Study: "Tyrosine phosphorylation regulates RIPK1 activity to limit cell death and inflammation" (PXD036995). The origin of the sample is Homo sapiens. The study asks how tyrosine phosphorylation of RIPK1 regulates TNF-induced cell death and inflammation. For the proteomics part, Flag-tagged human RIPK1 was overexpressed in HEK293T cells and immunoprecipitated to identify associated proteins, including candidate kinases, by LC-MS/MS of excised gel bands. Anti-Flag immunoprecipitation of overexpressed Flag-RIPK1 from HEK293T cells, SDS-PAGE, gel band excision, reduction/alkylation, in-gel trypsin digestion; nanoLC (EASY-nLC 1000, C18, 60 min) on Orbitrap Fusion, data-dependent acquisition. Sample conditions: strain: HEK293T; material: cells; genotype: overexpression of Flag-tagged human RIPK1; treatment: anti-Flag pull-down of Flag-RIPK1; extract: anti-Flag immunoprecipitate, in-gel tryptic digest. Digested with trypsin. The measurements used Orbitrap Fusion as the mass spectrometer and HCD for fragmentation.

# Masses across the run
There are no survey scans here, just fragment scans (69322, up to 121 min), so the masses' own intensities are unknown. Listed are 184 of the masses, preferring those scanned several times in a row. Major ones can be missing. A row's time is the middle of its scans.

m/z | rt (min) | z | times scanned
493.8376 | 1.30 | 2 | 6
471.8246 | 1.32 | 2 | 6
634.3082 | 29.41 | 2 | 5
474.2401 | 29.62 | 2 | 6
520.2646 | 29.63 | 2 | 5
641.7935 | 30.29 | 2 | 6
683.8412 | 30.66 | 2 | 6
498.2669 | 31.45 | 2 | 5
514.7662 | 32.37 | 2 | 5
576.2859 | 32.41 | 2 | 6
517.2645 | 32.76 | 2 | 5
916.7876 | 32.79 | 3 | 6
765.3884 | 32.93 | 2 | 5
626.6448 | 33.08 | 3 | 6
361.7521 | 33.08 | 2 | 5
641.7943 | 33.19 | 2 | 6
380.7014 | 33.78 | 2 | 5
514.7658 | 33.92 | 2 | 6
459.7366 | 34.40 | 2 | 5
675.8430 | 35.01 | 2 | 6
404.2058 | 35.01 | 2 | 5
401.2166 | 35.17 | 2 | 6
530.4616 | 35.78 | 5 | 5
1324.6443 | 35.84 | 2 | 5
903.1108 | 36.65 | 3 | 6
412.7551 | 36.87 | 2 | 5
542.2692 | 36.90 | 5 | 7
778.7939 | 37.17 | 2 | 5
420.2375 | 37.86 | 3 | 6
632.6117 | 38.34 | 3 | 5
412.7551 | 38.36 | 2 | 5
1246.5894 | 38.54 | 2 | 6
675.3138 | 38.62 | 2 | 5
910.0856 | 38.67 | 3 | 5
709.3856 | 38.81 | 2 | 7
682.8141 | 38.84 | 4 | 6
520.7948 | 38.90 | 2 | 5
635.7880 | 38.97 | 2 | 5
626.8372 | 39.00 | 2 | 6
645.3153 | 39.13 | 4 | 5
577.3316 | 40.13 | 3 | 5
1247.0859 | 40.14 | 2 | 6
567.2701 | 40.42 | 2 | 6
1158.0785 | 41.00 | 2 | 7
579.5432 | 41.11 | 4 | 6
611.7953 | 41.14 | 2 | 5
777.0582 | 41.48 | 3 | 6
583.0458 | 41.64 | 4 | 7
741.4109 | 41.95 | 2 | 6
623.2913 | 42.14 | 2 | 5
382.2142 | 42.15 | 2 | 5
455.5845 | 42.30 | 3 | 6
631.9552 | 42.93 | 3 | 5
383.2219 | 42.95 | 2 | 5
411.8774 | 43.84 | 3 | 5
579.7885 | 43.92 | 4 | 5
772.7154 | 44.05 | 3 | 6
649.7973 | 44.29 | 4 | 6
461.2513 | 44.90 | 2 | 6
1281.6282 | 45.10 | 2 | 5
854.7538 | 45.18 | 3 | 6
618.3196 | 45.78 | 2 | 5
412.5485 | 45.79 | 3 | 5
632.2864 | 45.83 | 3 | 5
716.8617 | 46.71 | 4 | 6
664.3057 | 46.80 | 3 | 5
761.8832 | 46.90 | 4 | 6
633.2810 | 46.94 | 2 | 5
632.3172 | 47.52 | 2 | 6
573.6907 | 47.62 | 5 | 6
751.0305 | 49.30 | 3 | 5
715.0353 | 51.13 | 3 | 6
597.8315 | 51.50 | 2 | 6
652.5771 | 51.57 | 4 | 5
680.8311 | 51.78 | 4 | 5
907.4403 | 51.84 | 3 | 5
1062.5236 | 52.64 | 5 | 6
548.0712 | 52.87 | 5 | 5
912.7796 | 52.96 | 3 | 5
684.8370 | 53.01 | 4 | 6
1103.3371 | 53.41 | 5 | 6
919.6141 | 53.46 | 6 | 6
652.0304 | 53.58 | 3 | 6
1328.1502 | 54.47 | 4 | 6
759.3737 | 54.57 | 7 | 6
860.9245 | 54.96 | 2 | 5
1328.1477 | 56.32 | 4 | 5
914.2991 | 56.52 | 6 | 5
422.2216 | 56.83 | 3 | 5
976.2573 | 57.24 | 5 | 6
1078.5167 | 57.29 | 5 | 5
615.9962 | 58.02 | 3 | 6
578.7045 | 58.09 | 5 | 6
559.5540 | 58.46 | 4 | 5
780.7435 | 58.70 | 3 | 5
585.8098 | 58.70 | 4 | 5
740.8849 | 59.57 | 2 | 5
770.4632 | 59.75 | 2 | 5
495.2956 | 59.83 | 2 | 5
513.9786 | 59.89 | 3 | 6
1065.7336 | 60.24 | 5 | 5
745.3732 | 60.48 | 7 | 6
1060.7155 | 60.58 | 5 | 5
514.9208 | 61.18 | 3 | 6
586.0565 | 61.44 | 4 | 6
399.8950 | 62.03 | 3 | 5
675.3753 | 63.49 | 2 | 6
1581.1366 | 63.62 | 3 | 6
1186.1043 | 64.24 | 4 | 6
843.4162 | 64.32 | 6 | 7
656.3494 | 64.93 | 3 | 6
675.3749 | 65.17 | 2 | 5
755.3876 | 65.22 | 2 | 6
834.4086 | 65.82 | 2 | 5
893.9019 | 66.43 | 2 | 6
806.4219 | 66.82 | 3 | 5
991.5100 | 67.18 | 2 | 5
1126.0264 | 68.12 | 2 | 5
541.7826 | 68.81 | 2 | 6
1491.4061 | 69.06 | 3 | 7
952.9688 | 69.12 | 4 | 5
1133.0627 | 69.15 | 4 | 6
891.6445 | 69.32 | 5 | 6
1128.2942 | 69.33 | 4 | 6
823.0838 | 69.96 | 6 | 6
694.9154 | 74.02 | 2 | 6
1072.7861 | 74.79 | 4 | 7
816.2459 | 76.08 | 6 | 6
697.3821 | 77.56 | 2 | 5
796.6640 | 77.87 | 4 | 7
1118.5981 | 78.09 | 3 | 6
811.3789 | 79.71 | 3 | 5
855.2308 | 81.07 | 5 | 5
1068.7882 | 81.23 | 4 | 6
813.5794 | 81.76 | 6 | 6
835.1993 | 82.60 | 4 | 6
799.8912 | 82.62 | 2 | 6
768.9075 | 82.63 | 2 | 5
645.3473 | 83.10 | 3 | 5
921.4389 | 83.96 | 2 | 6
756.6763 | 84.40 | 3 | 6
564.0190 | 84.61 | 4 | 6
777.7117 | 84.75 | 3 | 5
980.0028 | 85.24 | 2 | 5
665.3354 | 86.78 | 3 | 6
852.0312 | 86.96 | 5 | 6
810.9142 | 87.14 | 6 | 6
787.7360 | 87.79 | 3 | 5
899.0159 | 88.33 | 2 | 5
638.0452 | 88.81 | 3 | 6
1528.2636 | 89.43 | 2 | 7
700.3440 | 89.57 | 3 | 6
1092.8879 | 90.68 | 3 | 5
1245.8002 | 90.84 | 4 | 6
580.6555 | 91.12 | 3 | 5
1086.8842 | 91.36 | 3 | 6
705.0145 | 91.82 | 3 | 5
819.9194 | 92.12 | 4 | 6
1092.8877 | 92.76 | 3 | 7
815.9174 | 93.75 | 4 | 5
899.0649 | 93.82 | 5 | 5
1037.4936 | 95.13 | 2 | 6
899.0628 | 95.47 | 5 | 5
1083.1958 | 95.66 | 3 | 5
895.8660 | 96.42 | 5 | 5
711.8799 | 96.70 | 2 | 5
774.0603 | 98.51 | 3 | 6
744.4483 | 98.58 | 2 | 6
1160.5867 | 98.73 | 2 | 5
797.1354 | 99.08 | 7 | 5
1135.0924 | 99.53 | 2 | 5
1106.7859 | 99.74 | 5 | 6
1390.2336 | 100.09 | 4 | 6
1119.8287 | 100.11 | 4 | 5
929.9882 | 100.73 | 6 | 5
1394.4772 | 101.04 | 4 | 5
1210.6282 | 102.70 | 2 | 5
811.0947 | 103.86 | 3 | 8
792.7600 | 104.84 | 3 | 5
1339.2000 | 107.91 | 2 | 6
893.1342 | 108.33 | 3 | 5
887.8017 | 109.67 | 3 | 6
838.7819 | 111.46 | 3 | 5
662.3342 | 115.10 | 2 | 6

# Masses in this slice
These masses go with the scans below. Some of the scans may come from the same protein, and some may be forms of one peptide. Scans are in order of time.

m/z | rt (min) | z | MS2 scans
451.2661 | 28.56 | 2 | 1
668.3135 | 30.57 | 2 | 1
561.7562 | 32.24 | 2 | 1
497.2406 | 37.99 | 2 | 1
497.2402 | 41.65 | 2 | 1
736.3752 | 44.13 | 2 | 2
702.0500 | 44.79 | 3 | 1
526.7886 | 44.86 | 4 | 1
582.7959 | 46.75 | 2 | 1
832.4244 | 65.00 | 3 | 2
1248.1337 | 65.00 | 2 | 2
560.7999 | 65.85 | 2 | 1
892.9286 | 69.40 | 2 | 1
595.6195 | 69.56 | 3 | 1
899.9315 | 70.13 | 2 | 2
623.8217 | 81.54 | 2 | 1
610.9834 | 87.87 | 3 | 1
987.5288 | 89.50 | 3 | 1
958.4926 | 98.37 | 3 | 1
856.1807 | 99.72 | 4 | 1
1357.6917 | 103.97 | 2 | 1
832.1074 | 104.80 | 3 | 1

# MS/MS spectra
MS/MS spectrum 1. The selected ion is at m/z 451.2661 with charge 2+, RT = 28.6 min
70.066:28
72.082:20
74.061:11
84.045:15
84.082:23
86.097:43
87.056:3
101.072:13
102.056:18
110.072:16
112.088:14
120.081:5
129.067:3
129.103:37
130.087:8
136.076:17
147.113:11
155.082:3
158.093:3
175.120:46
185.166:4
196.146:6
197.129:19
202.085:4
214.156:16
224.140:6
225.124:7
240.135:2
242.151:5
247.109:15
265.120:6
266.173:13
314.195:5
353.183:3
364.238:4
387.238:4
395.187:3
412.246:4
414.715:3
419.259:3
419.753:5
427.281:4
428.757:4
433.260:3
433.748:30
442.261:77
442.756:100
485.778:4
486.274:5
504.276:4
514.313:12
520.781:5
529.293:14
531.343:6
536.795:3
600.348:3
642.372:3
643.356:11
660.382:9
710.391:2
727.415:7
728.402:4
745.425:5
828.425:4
Rank 1: QLESLRR
Assignment confidence: secure, 99%
Ions assigned: 84.05 (E-H2O immonium), 86.10 (L/I immonium), 101.07 (a1), 102.06 (E immonium), 112.09 (R-NH3 immonium), 158.09 (y1-NH3), 175.12 (y1), 214.16 (a2), 224.14 (b2-H2O), 225.12 (b2-NH3), 242.15 (b2), 266.17 (y4(2+)), 314.20 (y2-NH3), 353.18 (b3-H2O), 387.24 (y6(2+)), 427.28 (y3-NH3), 442.26 (precursor-H2O(2+)), 442.76 (precursor-NH3(2+)), 514.31 (y4-NH3), 531.34 (y4), 642.37 (y5-H2O), 643.36 (y5-NH3), 660.38 (y5), 710.39 (b6-NH3), 727.42 (b6)

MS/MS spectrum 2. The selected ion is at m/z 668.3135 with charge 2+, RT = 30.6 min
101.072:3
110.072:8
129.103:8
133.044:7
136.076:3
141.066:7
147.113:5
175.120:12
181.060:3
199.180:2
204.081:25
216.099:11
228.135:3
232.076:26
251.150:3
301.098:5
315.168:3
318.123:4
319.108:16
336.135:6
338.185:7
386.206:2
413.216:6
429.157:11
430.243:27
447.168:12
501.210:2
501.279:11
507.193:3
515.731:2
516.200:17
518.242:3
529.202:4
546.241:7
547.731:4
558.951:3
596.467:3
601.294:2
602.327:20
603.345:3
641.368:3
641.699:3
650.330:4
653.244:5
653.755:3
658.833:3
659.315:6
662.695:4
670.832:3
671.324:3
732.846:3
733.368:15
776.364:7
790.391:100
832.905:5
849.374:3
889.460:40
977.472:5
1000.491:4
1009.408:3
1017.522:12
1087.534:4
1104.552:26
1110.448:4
Rank 1: C[Carbamidomethyl]ASQVGMTAPGTR
Assignment confidence: secure, 99%
Ions assigned: 101.07 (Q immonium), 133.04 (a1), 175.12 (y1), 204.08 (a2), 216.10 (int(SQ)), 228.14 (int(QV)), 232.08 (b2), 301.10 (b3-H2O), 315.17 (int(SQV)), 319.11 (b3), 386.21 (int(ASQV)), 413.22 (y4-NH3), 429.16 (b4-H2O), 430.24 (y4), 447.17 (b4), 501.28 (y5), 518.24 (a5), 546.24 (b5), 602.33 (y6), 659.32 (precursor-H2O(2+)), 733.37 (y7), 790.39 (y8), 889.46 (y9), 1000.49 (y10-NH3), 1017.52 (y10), 1087.53 (y11-NH3), 1104.55 (y11)

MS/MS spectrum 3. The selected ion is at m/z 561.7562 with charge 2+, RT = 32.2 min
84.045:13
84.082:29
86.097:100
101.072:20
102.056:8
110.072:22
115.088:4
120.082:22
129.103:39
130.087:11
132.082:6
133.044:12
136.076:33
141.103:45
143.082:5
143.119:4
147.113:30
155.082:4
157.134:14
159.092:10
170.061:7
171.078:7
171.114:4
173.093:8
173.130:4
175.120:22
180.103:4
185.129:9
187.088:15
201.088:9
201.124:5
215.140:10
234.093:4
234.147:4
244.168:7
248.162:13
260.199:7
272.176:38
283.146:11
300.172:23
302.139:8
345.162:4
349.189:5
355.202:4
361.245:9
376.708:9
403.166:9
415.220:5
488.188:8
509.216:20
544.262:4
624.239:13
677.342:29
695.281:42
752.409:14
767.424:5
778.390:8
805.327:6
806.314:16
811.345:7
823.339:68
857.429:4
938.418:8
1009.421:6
Rank 1: LWQADC[Carbamidomethyl]SSR
Assignment confidence: secure, 99%
Ions assigned: 84.05 (Q-NH3 immonium), 86.10 (L/I immonium), 101.07 (Q immonium), 133.04 (C(cam) immonium), 159.09 (W immonium), 175.12 (y1), 272.18 (a2), 300.17 (b2), 403.17 (y7-H2O(2+)), 509.22 (y4), 624.24 (y5), 695.28 (y6), 805.33 (y7-H2O), 806.31 (y7-NH3), 823.34 (y7), 1009.42 (y8)

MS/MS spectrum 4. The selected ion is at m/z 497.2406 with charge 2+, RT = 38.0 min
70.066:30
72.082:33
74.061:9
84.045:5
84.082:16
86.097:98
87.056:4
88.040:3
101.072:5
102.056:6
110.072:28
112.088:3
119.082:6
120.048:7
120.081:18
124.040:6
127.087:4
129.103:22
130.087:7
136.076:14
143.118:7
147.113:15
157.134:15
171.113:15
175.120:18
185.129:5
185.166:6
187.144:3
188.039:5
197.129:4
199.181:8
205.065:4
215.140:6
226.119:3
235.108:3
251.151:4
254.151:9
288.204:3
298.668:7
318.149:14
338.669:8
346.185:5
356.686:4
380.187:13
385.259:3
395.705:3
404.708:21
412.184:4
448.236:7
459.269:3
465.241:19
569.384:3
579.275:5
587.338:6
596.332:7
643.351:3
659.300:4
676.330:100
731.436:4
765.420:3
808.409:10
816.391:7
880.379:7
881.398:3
Rank 1: LGM[Oxidation]PMC[Carbamidomethyl]LR
Assignment confidence: secure, 99%
Ions assigned: 70.07 (P immonium), 86.10 (L/I immonium), 112.09 (R-NH3 immonium), 143.12 (a2), 171.11 (b2), 175.12 (y1), 205.07 (int(GM[Oxidation])), 254.15 (b3-CH4SO), 288.20 (y2), 318.15 (b3), 338.67 (y5(2+)), 380.19 (y6-CH4SO(2+)), 412.18 (y6(2+)), 448.24 (y3), 465.24 (precursor-CH4SO(2+)), 579.28 (y4), 659.30 (y5-NH3), 676.33 (y5), 816.39 (y7-CH4SO)

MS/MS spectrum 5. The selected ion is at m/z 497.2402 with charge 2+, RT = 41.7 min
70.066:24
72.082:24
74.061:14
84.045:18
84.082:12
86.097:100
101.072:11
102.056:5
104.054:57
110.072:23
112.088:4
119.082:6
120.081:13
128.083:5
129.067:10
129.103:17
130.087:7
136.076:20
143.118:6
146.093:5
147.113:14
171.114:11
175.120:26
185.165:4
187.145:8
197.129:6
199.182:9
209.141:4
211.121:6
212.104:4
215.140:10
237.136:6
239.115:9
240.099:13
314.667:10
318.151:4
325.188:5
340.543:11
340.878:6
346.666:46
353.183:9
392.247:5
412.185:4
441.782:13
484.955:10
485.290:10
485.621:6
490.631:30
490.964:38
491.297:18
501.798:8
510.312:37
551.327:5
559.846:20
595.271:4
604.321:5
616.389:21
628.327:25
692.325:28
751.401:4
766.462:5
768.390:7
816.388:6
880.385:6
The same precursor as scan 4, but 4 min later. A modification may sit on another residue here, which would move the fragments between the two sites. Recurring here: scan 4's b2, y1 and y6(2+).
Rank 1: LGMPM[Oxidation]C[Carbamidomethyl]LR
Assignment confidence: secure, 99%
Ions assigned: 70.07 (P immonium), 86.10 (L/I immonium), 104.05 (M immonium), 112.09 (R-NH3 immonium), 143.12 (a2), 171.11 (b2), 175.12 (y1), 314.67 (y5-CH4SO(2+)), 346.67 (y5(2+)), 412.19 (y6(2+)), 595.27 (y4), 628.33 (y5-CH4SO), 692.33 (y5), 816.39 (y7-CH4SO), 880.39 (y7)

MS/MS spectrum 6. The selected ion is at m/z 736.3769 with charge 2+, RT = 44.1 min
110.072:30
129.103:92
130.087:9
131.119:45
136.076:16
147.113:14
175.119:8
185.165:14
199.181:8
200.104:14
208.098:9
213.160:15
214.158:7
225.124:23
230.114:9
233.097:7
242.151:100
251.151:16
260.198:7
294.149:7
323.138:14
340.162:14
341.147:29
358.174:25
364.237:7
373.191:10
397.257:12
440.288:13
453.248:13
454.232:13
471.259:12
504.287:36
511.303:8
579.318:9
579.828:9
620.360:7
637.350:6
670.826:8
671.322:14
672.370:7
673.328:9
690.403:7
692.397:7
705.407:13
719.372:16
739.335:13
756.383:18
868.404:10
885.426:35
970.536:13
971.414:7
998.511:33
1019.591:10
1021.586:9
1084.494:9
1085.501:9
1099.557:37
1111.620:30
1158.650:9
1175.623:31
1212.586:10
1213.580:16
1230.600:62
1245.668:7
Rank 1: LQMTIENMNHLK
Assignment confidence: secure, 99%
Ions assigned: 110.07 (H immonium), 129.10 (y1-H2O), 130.09 (y1-NH3), 147.11 (y1), 214.16 (a2), 225.12 (b2-NH3), 233.10 (int(MT)), 242.15 (b2), 251.15 (int(HL)), 260.20 (y2), 373.19 (b3), 397.26 (y3), 511.30 (y4), 670.83 (y11-H2O(2+)), 671.32 (y11-NH3(2+)), 756.38 (y6), 868.40 (y7-NH3), 885.43 (y7), 998.51 (y8), 1099.56 (y9), 1212.59 (y10-H2O), 1213.58 (y10-NH3), 1230.60 (y10)

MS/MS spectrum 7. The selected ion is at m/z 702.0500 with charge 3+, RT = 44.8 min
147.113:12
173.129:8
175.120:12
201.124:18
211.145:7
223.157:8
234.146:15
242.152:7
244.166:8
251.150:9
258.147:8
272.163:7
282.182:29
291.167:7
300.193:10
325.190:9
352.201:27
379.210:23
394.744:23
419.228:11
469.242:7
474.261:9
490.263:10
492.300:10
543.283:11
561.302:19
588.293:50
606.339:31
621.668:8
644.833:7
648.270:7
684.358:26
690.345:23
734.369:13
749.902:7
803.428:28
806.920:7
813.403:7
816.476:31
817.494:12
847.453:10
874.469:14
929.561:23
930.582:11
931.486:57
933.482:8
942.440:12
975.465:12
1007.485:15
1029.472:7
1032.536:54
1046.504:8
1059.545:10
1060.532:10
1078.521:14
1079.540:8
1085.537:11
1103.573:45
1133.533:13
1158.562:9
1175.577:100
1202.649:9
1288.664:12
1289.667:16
Rank 1: LQHINPLLPAC[Carbamidomethyl]LNKEESK
Assignment confidence: secure, 99%
Ions assigned: 147.11 (y1), 234.15 (y2), 242.15 (b2), 282.18 (int(LPA)), 325.19 (int(INP)), 352.20 (b6(2+)), 379.21 (b3), 492.30 (b4), 588.29 (y10(2+)), 606.34 (b5), 621.67 (y16(3+)), 644.83 (y11(2+)), 684.36 (int(PAC[Carbamidomethyl]LNK)), 734.37 (y6), 749.90 (y13(2+)), 806.92 (y14(2+)), 816.48 (b7), 847.45 (y7), 929.56 (b8), 1007.49 (y8), 1078.52 (y9), 1158.56 (y10-NH3), 1175.58 (y10), 1288.66 (y11)
Probably co-isolated: ISVATGALEAAQGSK (2+), giving 201.12 (b2), 291.17 (y3), 300.19 (b3), 419.23 (y4), 490.26 (y5), 561.30 (y6), 690.35 (y7), 803.43 (y8), 874.47 (y9), 931.49 (y10), 1032.54 (y11), 1103.57 (y12), 1202.65 (y13), 1289.67 (y14)

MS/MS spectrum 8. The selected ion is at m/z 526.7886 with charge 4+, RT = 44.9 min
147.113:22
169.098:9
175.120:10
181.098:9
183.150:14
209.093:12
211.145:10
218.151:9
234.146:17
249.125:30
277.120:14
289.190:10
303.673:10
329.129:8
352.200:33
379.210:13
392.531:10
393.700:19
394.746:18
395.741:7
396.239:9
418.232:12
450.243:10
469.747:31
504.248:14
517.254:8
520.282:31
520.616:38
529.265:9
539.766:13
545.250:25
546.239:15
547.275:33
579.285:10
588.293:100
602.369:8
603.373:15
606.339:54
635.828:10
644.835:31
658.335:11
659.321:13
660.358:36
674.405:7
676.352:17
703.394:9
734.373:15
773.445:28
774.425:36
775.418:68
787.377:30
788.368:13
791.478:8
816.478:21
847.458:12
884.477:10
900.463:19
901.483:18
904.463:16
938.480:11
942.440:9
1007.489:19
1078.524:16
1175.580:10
Same neutral mass as scan 7, at another charge and at about the same time. Recurring here: that scan's y2, y6, y7, y8, y9, y10, y10(2+) and y11(2+).
Rank 1: LQHINPLLPAC[Carbamidomethyl]LNKEESK
Assignment confidence: secure, 99%
Ions assigned: 147.11 (y1), 234.15 (y2), 303.67 (b5(2+)), 329.13 (int(PAC[Carbamidomethyl])), 352.20 (b6(2+)), 379.21 (b3), 392.53 (y10(3+)), 504.25 (y8(2+)), 539.77 (y9(2+)), 579.29 (y10-H2O(2+)), 588.29 (y10(2+)), 606.34 (b5), 635.83 (y11-H2O(2+)), 644.84 (y11(2+)), 703.39 (b6), 734.37 (y6), 816.48 (b7), 847.46 (y7), 1007.49 (y8), 1078.52 (y9), 1175.58 (y10)

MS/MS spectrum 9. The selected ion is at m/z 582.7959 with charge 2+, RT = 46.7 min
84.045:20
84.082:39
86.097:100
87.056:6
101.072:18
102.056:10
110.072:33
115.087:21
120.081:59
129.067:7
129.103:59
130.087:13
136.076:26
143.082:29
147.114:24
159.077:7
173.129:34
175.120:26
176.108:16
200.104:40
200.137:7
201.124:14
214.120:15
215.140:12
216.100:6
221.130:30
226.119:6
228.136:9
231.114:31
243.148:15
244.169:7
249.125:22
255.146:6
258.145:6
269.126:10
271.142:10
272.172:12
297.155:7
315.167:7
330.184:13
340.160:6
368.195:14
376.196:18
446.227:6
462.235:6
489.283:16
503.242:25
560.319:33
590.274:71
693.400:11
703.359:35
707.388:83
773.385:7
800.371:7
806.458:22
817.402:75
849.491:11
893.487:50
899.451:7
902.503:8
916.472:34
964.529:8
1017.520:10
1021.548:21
Rank 1: FTVNLSGC[Propionamide]PR
Assignment confidence: favoured, 75%
Ions assigned: 86.10 (L/I immonium), 87.06 (N immonium), 120.08 (F immonium), 173.13 (int(TV-CO)), 175.12 (y1), 201.12 (int(TV)), 214.12 (int(VN)), 221.13 (a2), 228.14 (int(NL)), 231.11 (b2-H2O), 249.13 (b2), 255.15 (y2-NH3), 258.15 (int(LSG)), 272.17 (y2), 297.16 (int(TVN-H2O)), 315.17 (int(TVN)), 330.18 (b3-H2O), 462.24 (b4), 503.24 (y4), 590.27 (y5), 703.36 (y6), 800.37 (y7-NH3), 817.40 (y7), 899.45 (y8-NH3), 916.47 (y8), 1017.52 (y9)

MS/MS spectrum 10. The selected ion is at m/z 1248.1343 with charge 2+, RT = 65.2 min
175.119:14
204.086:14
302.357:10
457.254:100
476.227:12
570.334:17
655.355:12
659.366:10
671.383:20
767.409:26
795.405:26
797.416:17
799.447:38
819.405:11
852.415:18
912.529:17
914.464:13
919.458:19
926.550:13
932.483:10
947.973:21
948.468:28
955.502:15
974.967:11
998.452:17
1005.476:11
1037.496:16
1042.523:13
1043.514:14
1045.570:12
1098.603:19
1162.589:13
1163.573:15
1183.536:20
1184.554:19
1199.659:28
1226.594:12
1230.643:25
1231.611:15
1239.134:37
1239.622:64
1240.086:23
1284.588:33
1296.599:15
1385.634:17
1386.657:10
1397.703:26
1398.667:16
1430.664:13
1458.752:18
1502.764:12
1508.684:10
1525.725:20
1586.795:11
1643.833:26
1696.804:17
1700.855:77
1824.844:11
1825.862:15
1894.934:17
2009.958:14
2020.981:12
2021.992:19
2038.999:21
Rank 1: AVTTLDGHGGQC[Carbamidomethyl]VTWLQTLPQGR
Assignment confidence: secure, 99%
Ions assigned: 175.12 (y1), 457.25 (y4), 570.33 (y5), 671.38 (y6), 767.41 (a8), 795.41 (b8), 799.45 (y7), 852.42 (b9), 912.53 (y8), 919.46 (y16(2+)), 947.97 (y17(2+)), 948.47 (y17(2+)+i), 1005.48 (y18(2+)), 1037.50 (b11), 1098.60 (y9), 1199.66 (y10), 1239.13 (precursor-H2O(2+)), 1239.62 (precursor-NH3(2+)), 1296.60 (b13), 1458.75 (y12), 1586.80 (y13), 1643.83 (y14), 1696.80 (b16), 1700.86 (y15), 1824.84 (b17), 1825.86 (b17+i), 1894.93 (y17), 2009.96 (y18), 2020.98 (b19-H2O), 2021.99 (b19-NH3), 2039.00 (b19)

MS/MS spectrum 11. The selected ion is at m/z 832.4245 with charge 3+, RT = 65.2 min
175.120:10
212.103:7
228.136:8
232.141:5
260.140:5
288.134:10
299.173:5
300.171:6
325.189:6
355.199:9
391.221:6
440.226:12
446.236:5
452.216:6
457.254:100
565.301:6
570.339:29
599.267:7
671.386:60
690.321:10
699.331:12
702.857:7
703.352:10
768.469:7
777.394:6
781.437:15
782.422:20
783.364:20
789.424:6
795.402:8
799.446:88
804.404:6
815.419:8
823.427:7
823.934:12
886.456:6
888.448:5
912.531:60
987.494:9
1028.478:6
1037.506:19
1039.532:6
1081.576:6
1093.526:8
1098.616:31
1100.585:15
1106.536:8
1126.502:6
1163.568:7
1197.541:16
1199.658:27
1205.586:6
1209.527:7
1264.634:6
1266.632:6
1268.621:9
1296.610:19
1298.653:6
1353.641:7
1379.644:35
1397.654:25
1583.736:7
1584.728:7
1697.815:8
The same neutral mass as scan 10, in a different charge state and at about the same time. Recurring here: scan 10's y1, y4, y5, y6, y7, y8, y9 and y10.
Rank 1: AVTTLDGHGGQC[Carbamidomethyl]VTWLQTLPQGR
Assignment confidence: secure, 99%
Ions assigned: 175.12 (y1), 232.14 (y2), 260.14 (int(TW-CO)), 288.13 (int(TW)), 300.17 (int(WL)), 355.20 (b4-H2O), 391.22 (y7-H2O(2+)), 440.23 (y4-NH3), 457.25 (y4), 570.34 (y5), 599.27 (b12(2+)), 671.39 (y6), 690.32 (b14-H2O(2+)), 699.33 (b14(2+)), 777.39 (b8-H2O), 781.44 (y7-H2O), 782.42 (y7-NH3), 783.36 (b15-H2O(2+)), 795.40 (b8), 799.45 (y7), 912.53 (y8), 1037.51 (b11), 1081.58 (y9-NH3), 1098.62 (y9), 1197.54 (b12), 1199.66 (y10), 1296.61 (b13), 1379.64 (b14-H2O), 1397.65 (b14), 1583.74 (b15), 1584.73 (b15+i)

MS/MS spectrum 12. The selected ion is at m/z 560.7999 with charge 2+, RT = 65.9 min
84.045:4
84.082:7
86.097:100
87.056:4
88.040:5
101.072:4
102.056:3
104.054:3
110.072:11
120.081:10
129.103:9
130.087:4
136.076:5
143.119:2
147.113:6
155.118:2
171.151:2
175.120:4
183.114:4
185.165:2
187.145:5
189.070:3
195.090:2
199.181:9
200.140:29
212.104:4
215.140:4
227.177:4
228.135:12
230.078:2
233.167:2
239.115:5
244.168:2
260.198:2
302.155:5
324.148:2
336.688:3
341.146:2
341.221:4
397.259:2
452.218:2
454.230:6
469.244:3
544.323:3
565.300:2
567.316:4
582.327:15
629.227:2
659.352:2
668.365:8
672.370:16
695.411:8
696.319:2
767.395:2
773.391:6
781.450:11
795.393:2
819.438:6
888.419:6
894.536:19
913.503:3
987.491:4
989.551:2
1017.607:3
Rank 1: MGIFPESLAR
Assignment confidence: secure, 98%
Ions assigned: 84.05 (E-H2O immonium), 86.10 (L/I immonium), 102.06 (E immonium), 104.05 (M immonium), 120.08 (F immonium), 175.12 (y1), 189.07 (b2), 302.16 (b3), 336.69 (y6(2+)), 672.37 (y6), 819.44 (y7), 989.55 (y9)
Probably co-isolated: NILLTIGSYK (2+), giving 147.11 (y1), 228.14 (b2), 341.22 (b3), 454.23 (y4), 567.32 (y5), 668.37 (y6), 781.45 (y7), 894.54 (y8)

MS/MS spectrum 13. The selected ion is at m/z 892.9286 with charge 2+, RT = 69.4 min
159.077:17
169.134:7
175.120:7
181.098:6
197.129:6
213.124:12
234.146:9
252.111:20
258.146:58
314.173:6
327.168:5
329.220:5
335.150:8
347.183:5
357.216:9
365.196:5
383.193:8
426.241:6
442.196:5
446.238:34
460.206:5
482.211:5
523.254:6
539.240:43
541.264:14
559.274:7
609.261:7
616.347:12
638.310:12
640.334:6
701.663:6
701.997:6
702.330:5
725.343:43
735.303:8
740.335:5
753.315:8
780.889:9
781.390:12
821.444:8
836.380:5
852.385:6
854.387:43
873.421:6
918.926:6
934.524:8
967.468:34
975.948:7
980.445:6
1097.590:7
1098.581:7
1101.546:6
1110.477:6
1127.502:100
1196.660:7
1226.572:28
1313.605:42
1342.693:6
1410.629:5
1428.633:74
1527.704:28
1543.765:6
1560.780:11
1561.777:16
Rank 1: SAVVDSVC[Carbamidomethyl]LESVGFC[Carbamidomethyl]R
Assignment confidence: secure, 99%
Ions assigned: 159.08 (b2), 175.12 (y1), 258.15 (b3), 314.17 (int(VVD)), 329.22 (a4), 335.15 (y2), 357.22 (b4), 539.24 (y4), 541.26 (b6-H2O), 559.27 (b6), 638.31 (y5), 640.33 (b7-H2O), 725.34 (y6), 836.38 (y7-H2O), 854.39 (y7), 967.47 (y8), 1110.48 (y9-NH3), 1127.50 (y9), 1226.57 (y10), 1313.61 (y11), 1410.63 (y12-H2O), 1428.63 (y12), 1527.70 (y13)

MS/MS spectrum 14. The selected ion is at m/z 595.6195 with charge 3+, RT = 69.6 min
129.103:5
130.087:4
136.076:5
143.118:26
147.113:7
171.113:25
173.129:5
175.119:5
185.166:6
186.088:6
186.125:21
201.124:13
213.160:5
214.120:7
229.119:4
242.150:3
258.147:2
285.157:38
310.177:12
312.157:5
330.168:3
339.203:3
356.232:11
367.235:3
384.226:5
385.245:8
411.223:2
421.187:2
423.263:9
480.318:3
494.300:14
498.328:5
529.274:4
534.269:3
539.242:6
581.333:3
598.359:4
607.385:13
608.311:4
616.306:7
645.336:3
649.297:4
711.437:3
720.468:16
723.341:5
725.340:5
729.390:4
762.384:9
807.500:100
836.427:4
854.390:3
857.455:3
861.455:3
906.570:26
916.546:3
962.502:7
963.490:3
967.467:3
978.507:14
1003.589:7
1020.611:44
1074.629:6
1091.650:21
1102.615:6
Same neutral mass as scan 13, at another charge and at about the same time. Shared peaks include that scan's b3, y1, y4, y6, y7 and y8.
Rank 1: SAVVDSVC[Carbamidomethyl]LESVGFC[Carbamidomethyl]R
Assignment confidence: probable, 90%
Ions assigned: 175.12 (y1), 258.15 (b3), 339.20 (b4-H2O), 539.24 (y4), 725.34 (y6), 854.39 (y7), 967.47 (y8)
Probably co-isolated: VANVSLLALYK (2+), giving 147.11 (y1), 171.11 (b2), 285.16 (b3), 310.18 (y2), 384.23 (b4), 423.26 (y3), 494.30 (y4), 607.39 (y5), 720.47 (y6), 807.50 (y7), 906.57 (y8), 1020.61 (y9), 1091.65 (y10)

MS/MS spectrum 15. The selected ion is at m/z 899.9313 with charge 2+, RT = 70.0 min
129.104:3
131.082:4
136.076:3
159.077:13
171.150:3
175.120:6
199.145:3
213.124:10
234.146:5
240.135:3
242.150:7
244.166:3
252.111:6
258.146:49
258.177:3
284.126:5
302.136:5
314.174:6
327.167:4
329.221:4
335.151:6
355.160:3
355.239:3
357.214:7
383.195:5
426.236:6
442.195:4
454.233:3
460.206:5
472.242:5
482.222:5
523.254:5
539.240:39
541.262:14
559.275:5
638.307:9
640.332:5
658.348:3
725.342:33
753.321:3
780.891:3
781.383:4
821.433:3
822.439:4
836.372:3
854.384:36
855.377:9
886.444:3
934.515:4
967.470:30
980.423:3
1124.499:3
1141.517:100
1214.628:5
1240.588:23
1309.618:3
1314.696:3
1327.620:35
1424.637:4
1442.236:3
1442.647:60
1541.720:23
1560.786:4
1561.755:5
Relative to scan 13, the neutral mass is about 14.01 Da heavier. Shared peaks include scan 13's b6, y1, y2, y4, y5, y6, y7 and y8. Moved by the same mass: that scan's y9 to 1141.52, y10 to 1240.59, y11 to 1327.62, y12 to 1442.65, y13 to 1541.72.
Rank 1: SAVVDSVC[Propionamide]LESVGFC[Carbamidomethyl]R
Assignment confidence: probable, 90%
Ions assigned: 131.08 (a2), 159.08 (b2), 171.15 (int(VV-CO)), 175.12 (y1), 199.15 (int(VV)), 240.14 (b3-H2O), 258.15 (b3), 284.13 (int(VDS-H2O)), 302.14 (int(VDS)), 314.17 (int(VVD)), 329.22 (a4), 335.15 (y2), 357.21 (b4), 454.23 (b5-H2O), 472.24 (b5), 482.22 (y3), 539.24 (y4), 541.26 (b6-H2O), 559.28 (b6), 638.31 (y5), 640.33 (b7-H2O), 658.35 (b7), 725.34 (y6), 836.37 (y7-H2O), 854.38 (y7), 967.47 (y8), 1124.50 (y9-NH3), 1141.52 (y9), 1240.59 (y10), 1309.62 (y11-H2O), 1327.62 (y11), 1424.64 (y12-H2O), 1442.65 (y12), 1541.72 (y13)

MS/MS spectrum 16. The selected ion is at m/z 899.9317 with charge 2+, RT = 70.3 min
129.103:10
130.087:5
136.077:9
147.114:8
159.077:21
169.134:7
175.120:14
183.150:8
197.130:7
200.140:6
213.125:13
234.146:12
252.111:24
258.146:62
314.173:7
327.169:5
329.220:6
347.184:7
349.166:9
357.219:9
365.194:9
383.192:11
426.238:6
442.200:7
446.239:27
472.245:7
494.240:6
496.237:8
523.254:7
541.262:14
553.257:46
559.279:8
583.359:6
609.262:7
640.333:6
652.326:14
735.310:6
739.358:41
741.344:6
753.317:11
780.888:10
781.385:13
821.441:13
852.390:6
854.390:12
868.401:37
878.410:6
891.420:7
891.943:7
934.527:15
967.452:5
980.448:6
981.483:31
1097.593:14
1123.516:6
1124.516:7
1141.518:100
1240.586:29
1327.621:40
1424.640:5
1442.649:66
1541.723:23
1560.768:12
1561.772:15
Same precursor as scan 15 and at about the same time. A modification may sit on another residue here, which would move the fragments between the two sites. Shared peaks include scan 15's b5, b6, y1, y9, y10, y11, y12 and y13.
Rank 1: SAVVDSVC[Carbamidomethyl]LESVGFC[Propionamide]R
Assignment confidence: probable, 90%
Ions assigned: 159.08 (b2), 175.12 (y1), 258.15 (b3), 314.17 (int(VVD)), 329.22 (a4), 349.17 (y2), 357.22 (b4), 472.25 (b5), 496.24 (y3), 541.26 (b6-H2O), 553.26 (y4), 559.28 (b6), 640.33 (b7-H2O), 652.33 (y5), 739.36 (y6), 868.40 (y7), 891.42 (precursor-NH3(2+)), 981.48 (y8), 1123.52 (y9-H2O), 1124.52 (y9-H2O+i), 1141.52 (y9), 1240.59 (y10), 1327.62 (y11), 1424.64 (y12-H2O), 1442.65 (y12), 1541.72 (y13)

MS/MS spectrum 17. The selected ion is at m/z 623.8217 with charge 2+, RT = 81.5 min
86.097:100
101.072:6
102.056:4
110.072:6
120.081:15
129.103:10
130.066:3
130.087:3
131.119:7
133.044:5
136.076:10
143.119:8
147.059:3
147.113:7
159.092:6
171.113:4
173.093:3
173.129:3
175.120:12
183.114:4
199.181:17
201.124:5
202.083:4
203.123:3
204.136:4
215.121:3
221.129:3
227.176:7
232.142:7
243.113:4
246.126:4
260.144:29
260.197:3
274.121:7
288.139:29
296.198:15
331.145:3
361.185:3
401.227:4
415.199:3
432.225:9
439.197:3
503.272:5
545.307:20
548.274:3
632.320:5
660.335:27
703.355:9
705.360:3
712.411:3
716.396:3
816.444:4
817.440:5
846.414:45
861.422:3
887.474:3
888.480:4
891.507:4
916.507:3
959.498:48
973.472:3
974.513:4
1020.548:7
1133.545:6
Rank 1: LC[Propionamide]LWDLAEGR
Assignment confidence: probable, 90%
Ions assigned: 86.10 (L/I immonium), 102.06 (E immonium), 159.09 (W immonium), 175.12 (y1), 232.14 (y2), 260.14 (a2), 288.14 (b2), 361.19 (y3), 401.23 (b3), 415.20 (y4-NH3), 432.23 (y4), 545.31 (y5), 660.34 (y6), 846.41 (y7), 959.50 (y8), 1133.55 (y9)

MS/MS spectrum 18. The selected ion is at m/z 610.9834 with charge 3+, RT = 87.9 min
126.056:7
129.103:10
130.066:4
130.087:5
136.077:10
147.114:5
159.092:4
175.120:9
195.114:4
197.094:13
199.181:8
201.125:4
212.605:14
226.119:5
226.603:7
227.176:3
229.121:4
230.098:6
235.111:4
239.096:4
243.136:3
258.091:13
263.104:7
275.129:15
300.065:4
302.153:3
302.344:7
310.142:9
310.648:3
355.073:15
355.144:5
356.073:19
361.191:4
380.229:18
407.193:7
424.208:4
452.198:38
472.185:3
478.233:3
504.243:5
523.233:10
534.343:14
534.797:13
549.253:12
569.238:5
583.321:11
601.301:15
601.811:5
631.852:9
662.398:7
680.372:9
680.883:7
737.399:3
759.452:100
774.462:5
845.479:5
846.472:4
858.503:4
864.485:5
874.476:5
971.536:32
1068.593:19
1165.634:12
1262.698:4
Rank 1: [Acetyl]-TAPC[Carbamidomethyl]PPPPPDPQFVLR
Assignment confidence: secure, 99%
Ions assigned: 175.12 (y1), 195.11 (int(PP)), 197.09 (b2-H2O), 226.12 (int(PQ)), 230.10 (int(PC[Carbamidomethyl]-CO)), 258.09 (int(PC[Carbamidomethyl])), 310.14 (int(PPD)), 355.14 (int(PC[Carbamidomethyl]P)), 380.23 (y6(2+)), 407.19 (int(PPPD)), 452.20 (int(PC[Carbamidomethyl]PP)), 472.19 (b4), 504.24 (int(PPPPD)), 534.34 (y4), 534.80 (y9(2+)), 549.25 (int(PC[Carbamidomethyl]PPP)), 569.24 (b5), 583.32 (y10(2+)), 601.30 (int(PPPPPD)), 631.85 (y11(2+)), 662.40 (y5), 680.37 (y12(2+)), 759.45 (y6), 874.48 (y7), 971.54 (y8), 1068.59 (y9), 1165.63 (y10), 1262.70 (y11)

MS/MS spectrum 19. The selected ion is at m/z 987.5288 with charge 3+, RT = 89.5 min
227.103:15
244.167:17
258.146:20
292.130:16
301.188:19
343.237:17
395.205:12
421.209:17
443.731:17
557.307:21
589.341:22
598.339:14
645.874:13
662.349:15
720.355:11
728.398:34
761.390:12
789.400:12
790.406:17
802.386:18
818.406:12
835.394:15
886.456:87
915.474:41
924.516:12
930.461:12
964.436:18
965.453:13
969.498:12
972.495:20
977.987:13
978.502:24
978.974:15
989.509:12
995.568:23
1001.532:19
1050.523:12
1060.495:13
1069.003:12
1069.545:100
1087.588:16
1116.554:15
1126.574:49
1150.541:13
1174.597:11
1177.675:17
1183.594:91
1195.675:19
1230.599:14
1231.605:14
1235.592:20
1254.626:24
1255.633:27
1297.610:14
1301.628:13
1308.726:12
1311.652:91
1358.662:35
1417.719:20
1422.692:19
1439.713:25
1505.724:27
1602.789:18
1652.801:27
Rank 1: KGNSLDIPVAVTIFFGANDSALKDENPK
Assignment confidence: probable, 90%
Ions assigned: 244.17 (y2), 589.34 (b12-H2O(2+)), 598.34 (b12(2+)), 645.87 (b13-H2O(2+)), 728.40 (b7), 818.41 (y15-NH3(2+)), 924.52 (b9), 995.57 (b10), 1001.53 (y9), 1116.55 (y10), 1177.68 (b12-H2O), 1195.68 (b12), 1230.60 (y11), 1231.61 (y11+i), 1301.63 (y12), 1358.66 (y13), 1505.72 (y14), 1652.80 (y15)

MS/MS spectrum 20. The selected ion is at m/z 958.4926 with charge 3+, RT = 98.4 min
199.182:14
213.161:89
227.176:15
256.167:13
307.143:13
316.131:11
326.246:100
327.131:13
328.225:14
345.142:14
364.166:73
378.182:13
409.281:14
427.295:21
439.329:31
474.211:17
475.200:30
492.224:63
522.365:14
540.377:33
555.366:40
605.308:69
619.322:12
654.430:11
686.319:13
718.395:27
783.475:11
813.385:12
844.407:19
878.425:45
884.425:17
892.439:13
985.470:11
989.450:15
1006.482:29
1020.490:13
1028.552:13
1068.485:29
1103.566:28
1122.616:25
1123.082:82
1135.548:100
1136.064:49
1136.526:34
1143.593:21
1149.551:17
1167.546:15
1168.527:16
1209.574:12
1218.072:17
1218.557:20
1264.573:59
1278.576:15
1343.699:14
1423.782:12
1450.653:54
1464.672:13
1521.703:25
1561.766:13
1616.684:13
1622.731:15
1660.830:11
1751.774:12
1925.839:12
Rank 1: VILITPTPLC[Propionamide]ETAWEEQC[Carbamidomethyl]IIQGC[Carbamidomethyl]K
Assignment confidence: probable, 90%
Ions assigned: 199.18 (int(IL-CO)), 213.16 (b2), 227.18 (int(IL)), 307.14 (y2), 316.13 (int(WE)), 326.25 (b3), 328.23 (int(LIT)), 364.17 (y3), 439.33 (b4), 474.21 (y4-H2O), 475.20 (y4-NH3), 492.22 (y4), 522.37 (b5-H2O), 540.38 (b5), 605.31 (y5), 686.32 (int(PLC[Propionamide]ETA)), 718.40 (y6), 878.43 (y7), 989.45 (y8-NH3), 1006.48 (y8), 1068.49 (y17(2+)), 1167.55 (y19(2+)), 1218.07 (y20(2+)), 1264.57 (y10), 1423.78 (b13), 1450.65 (y11), 1521.70 (y12), 1622.73 (y13), 1751.77 (y14), 1925.84 (y15)

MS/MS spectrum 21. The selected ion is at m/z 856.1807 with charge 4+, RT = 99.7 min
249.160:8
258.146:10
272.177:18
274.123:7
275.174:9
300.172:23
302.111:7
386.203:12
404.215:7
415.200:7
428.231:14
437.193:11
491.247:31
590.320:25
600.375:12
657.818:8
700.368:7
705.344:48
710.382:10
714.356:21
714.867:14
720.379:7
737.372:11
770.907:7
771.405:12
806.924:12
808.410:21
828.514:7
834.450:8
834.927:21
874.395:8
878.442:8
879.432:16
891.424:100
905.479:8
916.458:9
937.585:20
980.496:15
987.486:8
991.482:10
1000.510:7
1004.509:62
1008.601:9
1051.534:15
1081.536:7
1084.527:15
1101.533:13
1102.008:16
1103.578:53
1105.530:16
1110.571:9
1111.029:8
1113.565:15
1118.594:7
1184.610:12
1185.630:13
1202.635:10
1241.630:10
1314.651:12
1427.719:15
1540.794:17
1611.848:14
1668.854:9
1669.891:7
Rank 1: LWQADC[Carbamidomethyl]SSRPLLLAGYEDGSVVLWDVSEQK
Assignment confidence: secure, 99%
Ions assigned: 258.15 (y2-NH3), 272.18 (a2), 275.17 (y2), 300.17 (b2), 386.20 (y3-H2O), 404.22 (y3), 415.20 (int(LWD)), 428.23 (b3), 491.25 (y4), 590.32 (y5), 657.82 (b11(2+)), 705.34 (y6), 714.36 (b12(2+)), 770.91 (b13(2+)), 771.41 (b13(2+)+i), 834.93 (b15(2+)), 874.40 (y7-NH3), 891.42 (y7), 916.46 (b16(2+)), 987.49 (y8-NH3), 1004.51 (y8), 1101.53 (b20-H2O(2+)), 1102.01 (b20-NH3(2+)), 1103.58 (y9), 1185.63 (y10-NH3), 1202.64 (y10), 1314.65 (b11), 1427.72 (b12), 1540.79 (b13), 1611.85 (b14), 1668.85 (b15)

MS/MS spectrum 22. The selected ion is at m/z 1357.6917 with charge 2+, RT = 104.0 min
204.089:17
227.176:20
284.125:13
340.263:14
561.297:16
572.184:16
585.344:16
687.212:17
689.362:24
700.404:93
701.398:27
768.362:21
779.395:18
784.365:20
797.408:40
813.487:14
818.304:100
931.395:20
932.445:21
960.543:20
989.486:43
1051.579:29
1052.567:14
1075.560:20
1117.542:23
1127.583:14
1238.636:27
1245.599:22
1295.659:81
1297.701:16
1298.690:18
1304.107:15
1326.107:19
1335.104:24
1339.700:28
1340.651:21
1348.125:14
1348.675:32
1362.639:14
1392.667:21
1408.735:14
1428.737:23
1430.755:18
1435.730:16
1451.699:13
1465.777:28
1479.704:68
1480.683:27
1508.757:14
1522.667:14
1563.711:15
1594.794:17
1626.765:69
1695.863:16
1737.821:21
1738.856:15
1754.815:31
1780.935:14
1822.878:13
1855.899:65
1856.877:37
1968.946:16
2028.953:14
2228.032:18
Rank 1: LLLFGDSITQFSFQQGGWGASLADR
Assignment confidence: secure, 99%
Ions assigned: 227.18 (b2), 340.26 (b3), 561.30 (y5), 689.36 (y7), 932.45 (y9), 960.54 (b9), 989.49 (y10), 1117.54 (y11), 1245.60 (y12), 1348.68 (precursor-H2O(2+)), 1392.67 (y13), 1479.70 (y14), 1626.77 (y15), 1737.82 (y16-NH3), 1754.82 (y16), 1822.88 (b17-NH3), 1855.90 (y17), 1968.95 (y18), 2228.03 (y21)

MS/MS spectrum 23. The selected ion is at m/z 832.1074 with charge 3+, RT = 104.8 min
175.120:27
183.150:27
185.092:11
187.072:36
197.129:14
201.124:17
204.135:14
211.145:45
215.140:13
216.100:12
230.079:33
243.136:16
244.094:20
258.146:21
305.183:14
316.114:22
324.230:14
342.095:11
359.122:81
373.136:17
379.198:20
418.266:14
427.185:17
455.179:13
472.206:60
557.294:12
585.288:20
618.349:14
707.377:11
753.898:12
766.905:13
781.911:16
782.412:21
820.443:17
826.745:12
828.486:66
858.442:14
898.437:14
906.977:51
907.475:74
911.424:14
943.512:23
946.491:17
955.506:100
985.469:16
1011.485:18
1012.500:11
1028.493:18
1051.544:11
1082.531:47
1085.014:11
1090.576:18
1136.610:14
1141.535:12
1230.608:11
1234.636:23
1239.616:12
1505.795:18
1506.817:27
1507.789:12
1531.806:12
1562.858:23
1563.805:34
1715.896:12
Rank 1: DNELLPPPSPSLGSFDPLAELTGK
Assignment confidence: probable, 90%
Ions assigned: 183.15 (int(LP-CO)), 185.09 (int(PS)), 197.13 (int(LT-H2O)), 201.12 (y4-NH3(2+)), 204.14 (y2), 211.15 (int(LP)), 215.14 (int(LT)), 216.10 (int(NE-CO)), 230.08 (b2), 243.14 (int(EL)), 244.09 (int(NE)), 258.15 (int(SLG)), 305.18 (y3), 324.23 (int(LLP)), 342.10 (b3-NH3), 359.12 (b3), 379.20 (int(PPPS)), 418.27 (y4), 455.18 (b4-NH3), 472.21 (b4), 557.29 (a5), 585.29 (b5), 618.35 (y6), 828.49 (y8), 858.44 (y17(2+)), 906.98 (y18(2+)), 907.48 (y18(2+)+i), 943.51 (y9), 946.49 (y19-H2O(2+)), 955.51 (y19(2+)), 1090.58 (y10), 1234.64 (y12), 1531.81 (y15), 1715.90 (y17)

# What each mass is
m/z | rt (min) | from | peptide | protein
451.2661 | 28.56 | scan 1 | QLESLRR | MCMBP
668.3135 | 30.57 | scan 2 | C[Carbamidomethyl]ASQVGMTAPGTR | CNN2
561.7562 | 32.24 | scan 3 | LWQADC[Carbamidomethyl]SSR | GNB1L
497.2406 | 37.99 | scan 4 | LGM[Oxidation]PMC[Carbamidomethyl]LR | GNB1L
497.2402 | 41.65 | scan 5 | LGMPM[Oxidation]C[Carbamidomethyl]LR | GNB1L
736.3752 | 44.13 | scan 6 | LQMTIENMNHLK | MCMBP
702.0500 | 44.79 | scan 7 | LQHINPLLPAC[Carbamidomethyl]LNKEESK | MCMBP
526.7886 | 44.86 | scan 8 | LQHINPLLPAC[Carbamidomethyl]LNKEESK | MCMBP
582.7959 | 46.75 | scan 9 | FTVNLSGC[Propionamide]PR (uncertain) | MCMBP, if the peptide is right
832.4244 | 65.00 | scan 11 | AVTTLDGHGGQC[Carbamidomethyl]VTWLQTLPQGR | GNB1L
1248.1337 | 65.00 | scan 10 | AVTTLDGHGGQC[Carbamidomethyl]VTWLQTLPQGR | GNB1L
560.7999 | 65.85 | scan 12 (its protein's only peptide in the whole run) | MGIFPESLAR | LATS1 (rests on one peptide)
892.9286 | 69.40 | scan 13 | SAVVDSVC[Carbamidomethyl]LESVGFC[Carbamidomethyl]R | GNB1L
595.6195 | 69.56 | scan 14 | SAVVDSVC[Carbamidomethyl]LESVGFC[Carbamidomethyl]R | GNB1L
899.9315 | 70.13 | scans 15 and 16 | SAVVDSVC[Propionamide]LESVGFC[Carbamidomethyl]R | GNB1L
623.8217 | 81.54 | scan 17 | LC[Propionamide]LWDLAEGR | GNB1L
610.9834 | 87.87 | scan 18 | [Acetyl]-TAPC[Carbamidomethyl]PPPPPDPQFVLR | GNB1L
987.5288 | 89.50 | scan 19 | KGNSLDIPVAVTIFFGANDSALKDENPK | IAH1
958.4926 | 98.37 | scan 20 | VILITPTPLC[Propionamide]ETAWEEQC[Carbamidomethyl]IIQGC[Carbamidomethyl]K | IAH1
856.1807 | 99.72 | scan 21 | LWQADC[Carbamidomethyl]SSRPLLLAGYEDGSVVLWDVSEQK | GNB1L
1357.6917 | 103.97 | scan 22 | LLLFGDSITQFSFQQGGWGASLADR | IAH1
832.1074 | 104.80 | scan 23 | DNELLPPPSPSLGSFDPLAELTGK | TNIP1

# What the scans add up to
- Scans 1, 6, 7 and 8: 3 peptides of Mini-chromosome maintenance complex-binding protein (MCMBP, Q9BTE3). These scans cover residues 315-332, 420-431 and 622-628 of its 642 residues. Scan 9 may belong here too.
- Scans 3, 4, 5, 10, 11, 13, 14, 15, 16, 17, 18 and 21: 7 peptides of Guanine nucleotide-binding protein subunit beta-like protein 1 (GNB1L, Q9BYB4). These scans cover residues 2-17, 59-81, 92-117 and 162-199 of its 327 residues.
- Scans 19, 20 and 22: 3 peptides of Isoamyl acetate-hydrolyzing esterase 1 homolog (IAH1, Q2TAA2). These scans cover residues 18-42, 72-99 and 128-151 of its 248 residues.